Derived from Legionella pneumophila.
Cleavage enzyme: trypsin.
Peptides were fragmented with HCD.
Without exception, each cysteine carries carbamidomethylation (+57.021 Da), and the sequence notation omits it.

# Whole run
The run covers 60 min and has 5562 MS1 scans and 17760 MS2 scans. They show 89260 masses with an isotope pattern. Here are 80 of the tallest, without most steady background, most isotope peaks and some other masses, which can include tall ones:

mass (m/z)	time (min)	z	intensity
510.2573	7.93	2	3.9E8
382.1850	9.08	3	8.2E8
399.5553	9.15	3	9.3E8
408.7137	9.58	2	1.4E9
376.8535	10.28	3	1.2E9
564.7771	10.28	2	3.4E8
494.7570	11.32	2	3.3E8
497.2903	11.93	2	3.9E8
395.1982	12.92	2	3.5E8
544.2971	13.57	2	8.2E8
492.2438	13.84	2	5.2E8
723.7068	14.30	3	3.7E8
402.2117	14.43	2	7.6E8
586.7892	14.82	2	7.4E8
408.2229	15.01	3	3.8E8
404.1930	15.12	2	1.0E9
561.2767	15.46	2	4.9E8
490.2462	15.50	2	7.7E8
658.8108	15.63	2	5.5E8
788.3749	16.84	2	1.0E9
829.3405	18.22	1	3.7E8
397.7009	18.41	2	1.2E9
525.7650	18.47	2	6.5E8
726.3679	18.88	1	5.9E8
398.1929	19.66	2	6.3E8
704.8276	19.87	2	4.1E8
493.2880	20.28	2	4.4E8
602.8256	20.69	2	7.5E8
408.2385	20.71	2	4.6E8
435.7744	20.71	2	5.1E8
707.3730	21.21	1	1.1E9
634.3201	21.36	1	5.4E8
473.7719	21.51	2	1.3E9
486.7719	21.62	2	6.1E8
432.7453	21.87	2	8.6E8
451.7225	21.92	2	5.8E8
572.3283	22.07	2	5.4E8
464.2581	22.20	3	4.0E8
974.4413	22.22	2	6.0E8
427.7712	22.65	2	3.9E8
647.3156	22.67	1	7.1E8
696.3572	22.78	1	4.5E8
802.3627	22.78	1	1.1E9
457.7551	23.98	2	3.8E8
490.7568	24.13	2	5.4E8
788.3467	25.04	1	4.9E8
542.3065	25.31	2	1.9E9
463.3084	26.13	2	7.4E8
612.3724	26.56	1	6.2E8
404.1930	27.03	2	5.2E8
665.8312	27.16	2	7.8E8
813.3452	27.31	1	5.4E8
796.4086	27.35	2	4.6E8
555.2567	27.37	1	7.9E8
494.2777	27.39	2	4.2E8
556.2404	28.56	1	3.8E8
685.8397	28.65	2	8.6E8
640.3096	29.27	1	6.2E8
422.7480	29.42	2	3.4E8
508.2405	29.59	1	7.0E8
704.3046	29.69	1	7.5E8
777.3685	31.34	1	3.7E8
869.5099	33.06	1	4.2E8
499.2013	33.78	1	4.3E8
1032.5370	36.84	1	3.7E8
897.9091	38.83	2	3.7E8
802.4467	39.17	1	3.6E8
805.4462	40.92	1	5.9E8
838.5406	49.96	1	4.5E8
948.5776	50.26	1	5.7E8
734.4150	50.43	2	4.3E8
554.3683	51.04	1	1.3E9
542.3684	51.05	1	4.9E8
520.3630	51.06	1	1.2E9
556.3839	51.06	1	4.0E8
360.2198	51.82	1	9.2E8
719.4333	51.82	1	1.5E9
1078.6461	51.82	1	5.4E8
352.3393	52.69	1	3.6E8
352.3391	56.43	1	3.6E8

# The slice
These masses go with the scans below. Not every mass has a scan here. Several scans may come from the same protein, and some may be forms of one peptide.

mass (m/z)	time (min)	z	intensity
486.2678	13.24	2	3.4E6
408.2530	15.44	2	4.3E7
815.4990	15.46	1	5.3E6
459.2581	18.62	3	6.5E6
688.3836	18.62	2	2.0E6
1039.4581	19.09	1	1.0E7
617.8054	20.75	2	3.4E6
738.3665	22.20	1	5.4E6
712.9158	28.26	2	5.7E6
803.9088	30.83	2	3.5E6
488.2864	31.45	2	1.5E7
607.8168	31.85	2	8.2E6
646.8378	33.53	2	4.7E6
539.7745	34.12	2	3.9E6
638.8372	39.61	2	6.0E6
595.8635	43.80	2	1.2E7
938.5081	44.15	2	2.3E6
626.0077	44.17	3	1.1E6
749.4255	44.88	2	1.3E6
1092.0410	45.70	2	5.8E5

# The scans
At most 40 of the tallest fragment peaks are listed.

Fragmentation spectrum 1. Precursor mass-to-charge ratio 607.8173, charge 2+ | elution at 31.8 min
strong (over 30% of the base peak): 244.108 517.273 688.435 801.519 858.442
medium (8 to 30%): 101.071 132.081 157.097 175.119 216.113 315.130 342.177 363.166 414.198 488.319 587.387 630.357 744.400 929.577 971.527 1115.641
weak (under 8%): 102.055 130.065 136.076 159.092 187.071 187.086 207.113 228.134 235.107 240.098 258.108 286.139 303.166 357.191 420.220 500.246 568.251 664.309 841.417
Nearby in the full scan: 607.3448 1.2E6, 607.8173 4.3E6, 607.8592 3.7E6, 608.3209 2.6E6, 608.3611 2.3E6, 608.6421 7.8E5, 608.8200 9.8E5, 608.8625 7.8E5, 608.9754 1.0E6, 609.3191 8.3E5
Matched peaks: 175.119 -> y1 +R | 420.220 -> y4 +GST | 517.273 -> y5 +P | 630.357 -> y6 +L | 744.400 -> y7 +N | 858.442 -> y8 +N | 971.527 -> y9 +L | 244.108 -> b2 +GW | 357.191 -> b3 +L | 500.246 -> y5-NH3 | 841.417 -> y8-NH3 | 568.251 -> b5-NH3 | 216.113 -> a2 | 228.134 -> internal LN | 342.177 -> internal LNN | 159.092 -> W immonium
Hits: {"GWLNNLPGSTR": "99%"}
Source protein: L,D-transpeptidase (C3928_10870, A0A2S6EWL2)

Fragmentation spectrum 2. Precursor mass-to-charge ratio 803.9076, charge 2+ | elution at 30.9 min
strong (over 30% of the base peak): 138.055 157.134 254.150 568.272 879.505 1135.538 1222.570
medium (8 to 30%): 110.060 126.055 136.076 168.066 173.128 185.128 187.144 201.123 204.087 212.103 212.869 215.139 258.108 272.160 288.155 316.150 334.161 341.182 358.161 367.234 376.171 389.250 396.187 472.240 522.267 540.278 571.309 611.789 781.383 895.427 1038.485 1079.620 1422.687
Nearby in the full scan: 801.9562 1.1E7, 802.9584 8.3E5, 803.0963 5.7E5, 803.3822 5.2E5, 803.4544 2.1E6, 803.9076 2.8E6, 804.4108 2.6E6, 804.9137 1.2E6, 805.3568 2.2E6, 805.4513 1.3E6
Matched peaks: none
Hits: unidentified

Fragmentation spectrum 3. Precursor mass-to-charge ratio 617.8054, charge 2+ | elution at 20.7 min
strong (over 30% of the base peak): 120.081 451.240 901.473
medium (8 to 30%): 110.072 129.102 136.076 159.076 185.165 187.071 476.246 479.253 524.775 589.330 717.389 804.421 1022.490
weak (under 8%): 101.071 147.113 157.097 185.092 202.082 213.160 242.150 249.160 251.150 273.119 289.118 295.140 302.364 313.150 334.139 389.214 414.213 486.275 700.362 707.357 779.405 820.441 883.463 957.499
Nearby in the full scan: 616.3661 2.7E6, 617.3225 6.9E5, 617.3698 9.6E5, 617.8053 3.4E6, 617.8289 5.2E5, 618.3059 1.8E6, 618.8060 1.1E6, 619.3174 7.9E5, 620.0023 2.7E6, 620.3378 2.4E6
Matched peaks: 147.113 -> y1 +K | 389.214 -> y4 +GGQ | 476.246 -> y5 +S | 589.330 -> y6 +L | 717.389 -> y7 +Q | 804.421 -> y8 +S | 901.473 -> y9 +P | 451.240 -> y9(2+) | 524.775 -> y10(2+) +F | 187.071 -> b2 +DA | 334.139 -> b3 +F | 129.102 -> y1-H2O | 700.362 -> y7-NH3 | 883.463 -> y9-H2O | 159.076 -> a2 | 157.097 -> internal PS-CO | 185.092 -> internal PS | 202.082 -> internal SGG | 242.150 -> internal QL | 295.140 -> internal PSQ-H2O | 313.150 -> internal PSQ | 101.071 -> Q immonium | 120.081 -> F immonium
Hits: {"DAFPSQLSGGQK": "99%"}
Source protein: Methionine import ATP-binding protein MetN (metN, Q5ZUG5)

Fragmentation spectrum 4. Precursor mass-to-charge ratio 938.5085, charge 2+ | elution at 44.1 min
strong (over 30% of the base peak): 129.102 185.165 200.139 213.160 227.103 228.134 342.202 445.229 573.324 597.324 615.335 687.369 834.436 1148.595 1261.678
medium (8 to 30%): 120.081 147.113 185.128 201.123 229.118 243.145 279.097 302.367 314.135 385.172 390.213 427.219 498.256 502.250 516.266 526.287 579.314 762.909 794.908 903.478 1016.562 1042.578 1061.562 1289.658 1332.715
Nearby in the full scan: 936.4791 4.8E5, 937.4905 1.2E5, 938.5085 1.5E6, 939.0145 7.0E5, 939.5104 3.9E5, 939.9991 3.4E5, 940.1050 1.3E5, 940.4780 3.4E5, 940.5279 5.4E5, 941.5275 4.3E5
Matched peaks: 445.229 -> y4 | 573.324 -> y5 +K | 687.369 -> y6 +N | 834.436 -> y7 +F | 1061.562 -> y9 +NI | 1148.595 -> y10 +S | 1261.678 -> y11 +L | 1332.715 -> y12 +A | 213.160 -> b2 +IV | 342.202 -> b3 +E | 615.335 -> b6 +TTA | 1042.578 -> b10 | 201.123 -> y2-H2O | 427.219 -> y4-H2O | 526.287 -> b5-H2O | 597.324 -> b6-H2O | 185.165 -> a2 | 185.128 -> internal AL | 200.139 -> internal NI-CO | 227.103 -> internal PE | 228.134 -> internal NI | 229.118 -> internal VE | 243.145 -> internal NK | 314.135 -> internal PES | 390.213 -> internal FNK | 120.081 -> F immonium
Hits: {"IVETTALSNIFNKPESL": "50%", "IVETTALSNIFNKPESI": "50%"}
I/L variants: identical fragment masses.
Source protein: Methionine import ATP-binding protein MetN (metN, Q5ZUG5)

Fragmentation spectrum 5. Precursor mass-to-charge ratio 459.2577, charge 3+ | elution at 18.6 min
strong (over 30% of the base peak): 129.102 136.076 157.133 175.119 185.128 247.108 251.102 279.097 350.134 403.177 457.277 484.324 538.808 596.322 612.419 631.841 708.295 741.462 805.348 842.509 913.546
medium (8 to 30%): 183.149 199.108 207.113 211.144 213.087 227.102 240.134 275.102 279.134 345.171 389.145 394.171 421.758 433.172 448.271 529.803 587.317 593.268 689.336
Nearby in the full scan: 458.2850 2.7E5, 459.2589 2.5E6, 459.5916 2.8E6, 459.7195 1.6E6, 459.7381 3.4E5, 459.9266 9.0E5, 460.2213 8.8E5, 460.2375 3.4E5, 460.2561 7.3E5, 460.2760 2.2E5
Matched peaks: 175.119 -> y1 +R | 484.324 -> y4 +PLV | 612.419 -> y5 +K | 741.462 -> y6 +E | 842.509 -> y7 +T | 421.758 -> y7(2+) | 913.546 -> y8 +A | 457.277 -> y8(2+) | 538.808 -> y9(2+) +Y | 596.322 -> y10(2+) +D | 631.841 -> y11(2+) +A | 185.128 -> b2 +LA | 448.271 -> y8-H2O(2+) | 529.803 -> y9-H2O(2+) | 587.317 -> y10-H2O(2+) | 157.133 -> a2 | 183.149 -> internal PL-CO | 211.144 -> internal PL | 251.102 -> internal DY-CO | 279.097 -> internal DY | 350.134 -> internal ADY | 136.076 -> Y immonium
Hits: {"LADYATEKPLVR": "99%"}
Source protein: Methionine import ATP-binding protein MetN (metN, Q5ZUG5)

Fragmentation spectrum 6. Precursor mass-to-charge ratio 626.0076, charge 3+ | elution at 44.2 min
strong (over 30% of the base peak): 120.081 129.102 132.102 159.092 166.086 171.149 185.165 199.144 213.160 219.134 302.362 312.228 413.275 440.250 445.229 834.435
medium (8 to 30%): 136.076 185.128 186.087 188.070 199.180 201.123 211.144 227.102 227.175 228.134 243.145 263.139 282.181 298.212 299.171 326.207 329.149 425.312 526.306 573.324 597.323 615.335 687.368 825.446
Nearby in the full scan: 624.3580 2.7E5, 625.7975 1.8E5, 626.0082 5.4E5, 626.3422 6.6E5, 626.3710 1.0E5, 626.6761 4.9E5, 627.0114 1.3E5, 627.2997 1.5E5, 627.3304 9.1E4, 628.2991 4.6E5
Matched peaks: 132.102 -> y1 +L | 219.134 -> y2 +S | 445.229 -> y4 +PE | 573.324 -> y5 +K | 687.368 -> y6 +N | 834.435 -> y7 +F | 213.160 -> b2 +IV | 615.335 -> b6 | 201.123 -> y2-H2O | 597.323 -> b6-H2O | 185.165 -> a2 | 185.128 -> internal AL | 227.102 -> internal PE | 228.134 -> internal NI | 243.145 -> internal NK | 120.081 -> F immonium
Hits: {"IVETTALSNIFNKPESL": "50%", "IVETTALSNIFNKPESI": "50%"}
I/L variants: identical fragment masses.
Source protein: Methionine import ATP-binding protein MetN (metN, Q5ZUG5)

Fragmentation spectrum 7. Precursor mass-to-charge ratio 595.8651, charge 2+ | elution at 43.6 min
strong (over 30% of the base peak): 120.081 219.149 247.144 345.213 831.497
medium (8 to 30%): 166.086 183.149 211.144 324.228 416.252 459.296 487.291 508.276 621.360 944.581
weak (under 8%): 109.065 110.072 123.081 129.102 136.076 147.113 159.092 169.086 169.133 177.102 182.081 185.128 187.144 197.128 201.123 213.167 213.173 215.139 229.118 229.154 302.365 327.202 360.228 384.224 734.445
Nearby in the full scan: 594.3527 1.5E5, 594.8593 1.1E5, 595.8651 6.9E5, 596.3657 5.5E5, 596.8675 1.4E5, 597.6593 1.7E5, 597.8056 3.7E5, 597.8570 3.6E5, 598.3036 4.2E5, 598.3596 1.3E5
Matched peaks: 147.113 -> y1 +K | 345.213 -> y3 +PT | 508.276 -> y4 +Y | 621.360 -> y5 +L | 734.445 -> y6 +I | 831.497 -> y7 +P | 416.252 -> y7(2+) | 944.581 -> y8 +I | 247.144 -> b2 +VF | 360.228 -> b3 +I | 129.102 -> y1-H2O | 327.202 -> y3-H2O | 219.149 -> a2 | 183.149 -> internal IP-CO | 211.144 -> internal IP | 324.228 -> internal IPI | 487.291 -> internal PILY | 120.081 -> F immonium | 136.076 -> Y immonium
Hits: {"VFIPILYPTK": "99%"}
Source protein: L,D-transpeptidase (C3928_10870, A0A2S6EWL2)

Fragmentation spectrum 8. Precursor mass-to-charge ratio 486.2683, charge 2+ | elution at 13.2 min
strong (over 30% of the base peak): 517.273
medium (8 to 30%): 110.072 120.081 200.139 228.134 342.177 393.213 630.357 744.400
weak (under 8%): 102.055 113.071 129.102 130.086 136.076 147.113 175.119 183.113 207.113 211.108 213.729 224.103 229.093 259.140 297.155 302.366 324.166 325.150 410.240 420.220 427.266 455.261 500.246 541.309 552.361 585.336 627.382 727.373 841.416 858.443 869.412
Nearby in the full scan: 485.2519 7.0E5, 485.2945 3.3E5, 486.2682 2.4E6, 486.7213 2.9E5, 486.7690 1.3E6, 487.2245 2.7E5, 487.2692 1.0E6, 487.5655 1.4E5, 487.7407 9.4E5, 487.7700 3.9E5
Compared with scan 1, the neutral mass is about 243.10 Da lighter. The peaks in common include scan 1's y1, y4, y5, y6, y7 and y8.
Matched peaks: 175.119 -> y1 +R | 420.220 -> y4 +GST | 517.273 -> y5 +P | 259.140 -> y5(2+) | 630.357 -> y6 +L | 744.400 -> y7 +N | 858.443 -> y8 +N | 228.134 -> b2 +LN | 342.177 -> b3 +N | 455.261 -> b4 +L | 500.246 -> y5-NH3 | 727.373 -> y7-NH3 | 841.416 -> y8-NH3 | 211.108 -> b2-NH3 | 324.166 -> b3-H2O | 325.150 -> b3-NH3 | 200.139 -> a2 | 427.266 -> a4 | 229.093 -> internal NN
Hits: {"LNNLPGSTR": "99%"}
Source protein: L,D-transpeptidase (C3928_10870, A0A2S6EWL2)

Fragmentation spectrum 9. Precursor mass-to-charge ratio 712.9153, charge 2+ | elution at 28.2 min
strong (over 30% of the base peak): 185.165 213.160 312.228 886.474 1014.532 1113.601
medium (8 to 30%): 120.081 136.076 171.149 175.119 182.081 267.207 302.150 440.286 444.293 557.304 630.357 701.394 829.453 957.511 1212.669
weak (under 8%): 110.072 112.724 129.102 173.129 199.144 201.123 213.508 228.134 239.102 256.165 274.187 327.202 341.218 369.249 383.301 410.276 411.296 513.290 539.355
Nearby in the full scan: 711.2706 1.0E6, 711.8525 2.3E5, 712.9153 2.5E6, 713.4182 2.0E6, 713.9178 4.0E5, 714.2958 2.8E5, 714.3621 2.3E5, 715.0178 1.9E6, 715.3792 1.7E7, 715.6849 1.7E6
Matched peaks: 175.119 -> y1 +R | 274.187 -> y2 +V | 444.293 -> y4 +GL | 630.357 -> y6 +GE | 701.394 -> y7 +A | 829.453 -> y8 +Q | 886.474 -> y9 +G | 957.511 -> y10 +A | 1014.532 -> y11 +G | 1113.601 -> y12 +V | 557.304 -> y12(2+) | 1212.669 -> y13 +V | 213.160 -> b2 +VL | 312.228 -> b3 +V | 411.296 -> b4 +V | 539.355 -> b6 +GA | 185.165 -> a2 | 383.301 -> a4 | 171.149 -> internal VV-CO | 199.144 -> internal VV | 228.134 -> internal VGA | 256.165 -> internal VVG | 327.202 -> internal VVGA | 369.249 -> internal LVVG
Hits: {"VLVVGAGQAGEGLVR": "99%"}
Source protein: Nucleoside-diphosphate sugar epimerase/dehydratase (JBJ86_05080, A0AAN5PG05)

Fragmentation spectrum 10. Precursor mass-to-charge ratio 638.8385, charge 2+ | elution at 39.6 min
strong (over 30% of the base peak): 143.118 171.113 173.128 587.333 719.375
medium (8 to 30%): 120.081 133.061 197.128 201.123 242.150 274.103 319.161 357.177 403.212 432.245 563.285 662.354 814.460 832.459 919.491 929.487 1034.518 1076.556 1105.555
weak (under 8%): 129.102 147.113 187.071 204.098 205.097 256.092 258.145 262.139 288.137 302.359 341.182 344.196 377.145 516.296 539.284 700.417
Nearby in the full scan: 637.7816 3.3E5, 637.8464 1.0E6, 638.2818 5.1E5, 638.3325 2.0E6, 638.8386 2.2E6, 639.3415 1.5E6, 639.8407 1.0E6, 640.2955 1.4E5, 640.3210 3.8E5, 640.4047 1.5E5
Matched peaks: 403.212 -> y3 +PMR | 516.296 -> y4 +L | 587.333 -> y5 +A | 700.417 -> y6 +I | 814.460 -> y7 +N | 929.487 -> y8 +D | 1076.556 -> y9 +F | 201.123 -> b2 +TV | 173.128 -> a2 | 377.145 -> internal FDN | 120.081 -> F immonium
Hits: {"TVFDNIALPMR": "99%"}
Source protein: Methionine import ATP-binding protein MetN (metN, Q5ZUG5)
Apparently also in the isolation window: GLADSLGVMIGDK (2+, m/z 638.33): 147.113 -> y1 | 171.113 -> b2 | 242.150 -> b3 | 262.139 -> y2 | 319.161 -> y3 | 357.177 -> b4 | 432.245 -> y4 | 563.285 -> y5 | 662.354 -> y6 | 719.375 -> y7 | 832.459 -> y8 | 919.491 -> y9 | 1034.518 -> y10 | 1105.555 -> y11

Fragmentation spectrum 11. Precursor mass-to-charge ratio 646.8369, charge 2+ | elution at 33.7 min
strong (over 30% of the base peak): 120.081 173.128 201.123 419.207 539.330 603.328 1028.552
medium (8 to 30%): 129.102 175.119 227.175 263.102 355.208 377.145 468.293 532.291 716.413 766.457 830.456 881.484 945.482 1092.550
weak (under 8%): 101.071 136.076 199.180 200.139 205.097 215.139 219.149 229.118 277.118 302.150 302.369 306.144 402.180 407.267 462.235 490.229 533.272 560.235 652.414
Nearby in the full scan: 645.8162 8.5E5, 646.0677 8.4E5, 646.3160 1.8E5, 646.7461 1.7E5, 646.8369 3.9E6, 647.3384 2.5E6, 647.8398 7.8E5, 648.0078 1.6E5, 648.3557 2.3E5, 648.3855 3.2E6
Against scan 10, the neutral mass is about 16.00 Da heavier. Recurring here: that scan's b2. Shifted by that mass: scan 10's y3 to 419.207, y4 to 532.291, y5 to 603.328, y6 to 716.413, y7 to 830.456.
Matched peaks: 175.119 -> y1 +R | 419.207 -> y3 +PM(+15.99) | 532.291 -> y4 +L | 603.328 -> y5 +A | 716.413 -> y6 +I | 830.456 -> y7 +N | 945.482 -> y8 +D | 1092.550 -> y9 +F | 201.123 -> b2 +TV | 355.208 -> y3-CH4SO | 402.180 -> y3-NH3 | 468.293 -> y4-CH4SO | 539.330 -> y5-CH4SO | 652.414 -> y6-CH4SO | 766.457 -> y7-CH4SO | 881.484 -> y8-CH4SO | 1028.552 -> y9-CH4SO | 560.235 -> b5-NH3 | 173.128 -> a2 | 263.102 -> internal FD | 377.145 -> internal FDN | 490.229 -> internal FDNI | 120.081 -> F immonium
Hits: {"TVFDNIALPM(+15.99)R": "99%"}
Source protein: Methionine import ATP-binding protein MetN (metN, Q5ZUG5)

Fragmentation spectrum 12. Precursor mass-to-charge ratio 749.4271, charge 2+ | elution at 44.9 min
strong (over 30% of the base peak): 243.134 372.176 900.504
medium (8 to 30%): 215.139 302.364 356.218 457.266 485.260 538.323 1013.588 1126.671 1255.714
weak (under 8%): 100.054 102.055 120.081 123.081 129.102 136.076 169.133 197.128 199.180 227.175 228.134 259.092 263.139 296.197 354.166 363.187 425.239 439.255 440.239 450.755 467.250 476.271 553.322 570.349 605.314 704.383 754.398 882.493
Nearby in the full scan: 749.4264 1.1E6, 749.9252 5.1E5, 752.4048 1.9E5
Matched peaks: 363.187 -> y3 +TDK | 476.271 -> y4 +L | 605.314 -> y5 +E | 704.383 -> y6 +V | 900.504 -> y8 +PV | 450.755 -> y8(2+) | 1013.588 -> y9 +L | 1126.671 -> y10 +L | 1255.714 -> y11 +E | 243.134 -> b2 +IE | 372.176 -> b3 +E | 485.260 -> b4 +L | 129.102 -> y1-H2O | 882.493 -> y8-H2O | 354.166 -> b3-H2O | 467.250 -> b4-H2O | 215.139 -> a2 | 457.266 -> a4 | 169.133 -> internal PV-CO | 197.128 -> internal PV | 199.180 -> internal LL-CO | 227.175 -> internal LL | 259.092 -> internal EE | 296.197 -> internal PVV | 356.218 -> internal ELL | 425.239 -> internal PVVE | 538.323 -> internal PVVEL | 102.055 -> E immonium
Hits: {"IEELLPVVELTDK": "99%"}
Source protein: Methionine import ATP-binding protein MetN (metN, Q5ZUG5)

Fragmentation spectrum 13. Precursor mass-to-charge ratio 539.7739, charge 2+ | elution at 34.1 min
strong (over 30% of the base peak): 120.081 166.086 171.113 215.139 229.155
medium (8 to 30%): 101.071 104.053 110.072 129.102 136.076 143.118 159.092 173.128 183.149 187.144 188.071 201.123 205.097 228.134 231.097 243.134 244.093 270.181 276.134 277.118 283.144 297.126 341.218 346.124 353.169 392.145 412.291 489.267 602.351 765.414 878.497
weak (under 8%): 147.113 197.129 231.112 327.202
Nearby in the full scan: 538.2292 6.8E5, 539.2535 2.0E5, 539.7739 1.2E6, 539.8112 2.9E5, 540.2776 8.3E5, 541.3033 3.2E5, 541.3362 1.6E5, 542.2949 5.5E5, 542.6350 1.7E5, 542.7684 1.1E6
Matched peaks: none
Hits: not identified

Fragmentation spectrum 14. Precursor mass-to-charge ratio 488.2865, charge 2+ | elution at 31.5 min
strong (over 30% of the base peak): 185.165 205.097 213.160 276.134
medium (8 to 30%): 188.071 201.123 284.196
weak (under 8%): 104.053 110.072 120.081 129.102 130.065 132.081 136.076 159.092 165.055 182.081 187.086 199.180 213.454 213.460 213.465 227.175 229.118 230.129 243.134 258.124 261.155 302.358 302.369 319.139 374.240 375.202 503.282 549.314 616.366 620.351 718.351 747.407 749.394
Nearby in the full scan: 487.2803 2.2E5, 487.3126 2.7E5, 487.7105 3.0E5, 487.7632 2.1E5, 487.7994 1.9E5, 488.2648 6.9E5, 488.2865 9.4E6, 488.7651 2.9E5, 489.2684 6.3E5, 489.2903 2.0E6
Matched peaks: none
Hits: unknown

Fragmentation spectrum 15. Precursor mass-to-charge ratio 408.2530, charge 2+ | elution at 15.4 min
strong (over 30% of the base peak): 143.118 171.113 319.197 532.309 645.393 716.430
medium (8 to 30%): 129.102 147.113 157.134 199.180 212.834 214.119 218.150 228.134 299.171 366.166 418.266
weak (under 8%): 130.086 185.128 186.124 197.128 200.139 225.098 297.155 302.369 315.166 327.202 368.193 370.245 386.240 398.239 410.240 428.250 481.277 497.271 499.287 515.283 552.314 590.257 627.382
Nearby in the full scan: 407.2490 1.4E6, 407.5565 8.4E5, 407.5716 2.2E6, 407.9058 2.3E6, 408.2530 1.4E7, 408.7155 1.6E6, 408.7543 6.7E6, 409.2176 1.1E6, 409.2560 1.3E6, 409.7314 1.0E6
Matched peaks: 147.113 -> y1 +K | 218.150 -> y2 +A | 532.309 -> y6 | 645.393 -> y7 +L | 716.430 -> y8 +A | 171.113 -> b2 +VA | 129.102 -> y1-H2O | 130.086 -> y1-NH3 | 200.139 -> y2-H2O | 315.166 -> y4-NH3 | 515.283 -> y6-NH3 | 627.382 -> y7-H2O | 143.118 -> a2 | 157.134 -> internal AL-CO | 185.128 -> internal AL
Hits: {"VALVTGGAK": "85%"}
Source protein: Pteridine reductase (JBJ86_03985, A0AAN5T0E7)

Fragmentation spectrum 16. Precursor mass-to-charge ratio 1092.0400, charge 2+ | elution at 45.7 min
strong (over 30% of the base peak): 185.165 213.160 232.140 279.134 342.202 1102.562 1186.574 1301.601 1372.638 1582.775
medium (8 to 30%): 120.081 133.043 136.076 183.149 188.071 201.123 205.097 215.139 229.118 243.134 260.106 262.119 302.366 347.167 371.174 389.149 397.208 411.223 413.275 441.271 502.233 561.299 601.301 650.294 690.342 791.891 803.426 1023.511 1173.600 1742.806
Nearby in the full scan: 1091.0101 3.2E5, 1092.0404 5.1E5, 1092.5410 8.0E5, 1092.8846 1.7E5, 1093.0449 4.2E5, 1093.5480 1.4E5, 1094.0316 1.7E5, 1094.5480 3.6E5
Matched peaks: 232.140 -> y2 +GR | 347.167 -> y3 +D | 561.299 -> y5 +TI | 690.342 -> y6 +E | 803.426 -> y7 +I | 1023.511 -> y9 +GY | 1186.574 -> y10 +Y | 1301.601 -> y11 +D | 1372.638 -> y12 +A | 1582.775 -> y14 +PI | 791.891 -> y14(2+) | 1742.806 -> y15 +C | 213.160 -> b2 +VL | 342.202 -> b3 +E | 441.271 -> b4 +V | 601.301 -> b5 +C | 185.165 -> a2 | 413.275 -> a4 | 201.123 -> internal EV-CO | 215.139 -> internal TI | 229.118 -> internal EV | 243.134 -> internal LE | 260.106 -> internal VC | 371.174 -> internal CPI | 389.149 -> internal EVC | 397.208 -> internal PIAD | 502.233 -> internal LEVC | 133.043 -> C(cam) immonium | 136.076 -> Y immonium
Hits: {"VLEVCPIADYGYIETIDGR": "99%"}
Source protein: 30S ribosomal protein S30 (C3928_06205, A0A2S6EYT8)

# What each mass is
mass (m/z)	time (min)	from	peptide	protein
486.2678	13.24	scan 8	LNNLPGSTR	L,D-transpeptidase (A0A2S6EWL2)
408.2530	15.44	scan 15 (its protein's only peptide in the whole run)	VALVTGGAK	Pteridine reductase (A0AAN5T0E7) (rests on one peptide)
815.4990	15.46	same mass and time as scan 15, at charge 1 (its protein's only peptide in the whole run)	VALVTGGAK	Pteridine reductase (A0AAN5T0E7) (rests on one peptide)
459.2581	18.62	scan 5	LADYATEKPLVR	metN
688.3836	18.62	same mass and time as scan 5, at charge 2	LADYATEKPLVR	metN
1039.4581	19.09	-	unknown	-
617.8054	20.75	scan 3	DAFPSQLSGGQK	metN
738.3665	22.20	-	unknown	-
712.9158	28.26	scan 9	VLVVGAGQAGEGLVR	Nucleoside-diphosphate sugar epimerase/dehydratase (A0AAN5PG05)
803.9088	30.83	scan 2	unknown	-
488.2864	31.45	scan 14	unknown	-
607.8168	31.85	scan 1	GWLNNLPGSTR	L,D-transpeptidase (A0A2S6EWL2)
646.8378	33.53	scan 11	TVFDNIALPM(+15.99)R	metN
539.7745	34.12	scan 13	unknown	-
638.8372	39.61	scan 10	TVFDNIALPMR	metN
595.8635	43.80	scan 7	VFIPILYPTK	L,D-transpeptidase (A0A2S6EWL2)
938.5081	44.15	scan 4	IVETTALSNIFNKPESL (I or L uncertain)	metN
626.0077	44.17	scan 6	IVETTALSNIFNKPESL (I or L uncertain)	metN
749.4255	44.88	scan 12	IEELLPVVELTDK	metN
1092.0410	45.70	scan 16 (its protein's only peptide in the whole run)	VLEVCPIADYGYIETIDGR	30S ribosomal protein S30 (A0A2S6EYT8) (rests on one peptide)

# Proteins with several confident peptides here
- Scans 1, 7 and 8: 3 peptides of L,D-transpeptidase (C3928_10870, A0A2S6EWL2). These scans cover residues 89-98 and 123-133 of its 162 residues.
- Scans 3, 4, 5, 6, 10, 11 and 12: 5 peptides of Methionine import ATP-binding protein MetN (metN, Q5ZUG5). These scans cover residues 94-104, 117-129, 131-142, 215-231 and 252-263 of its 341 residues.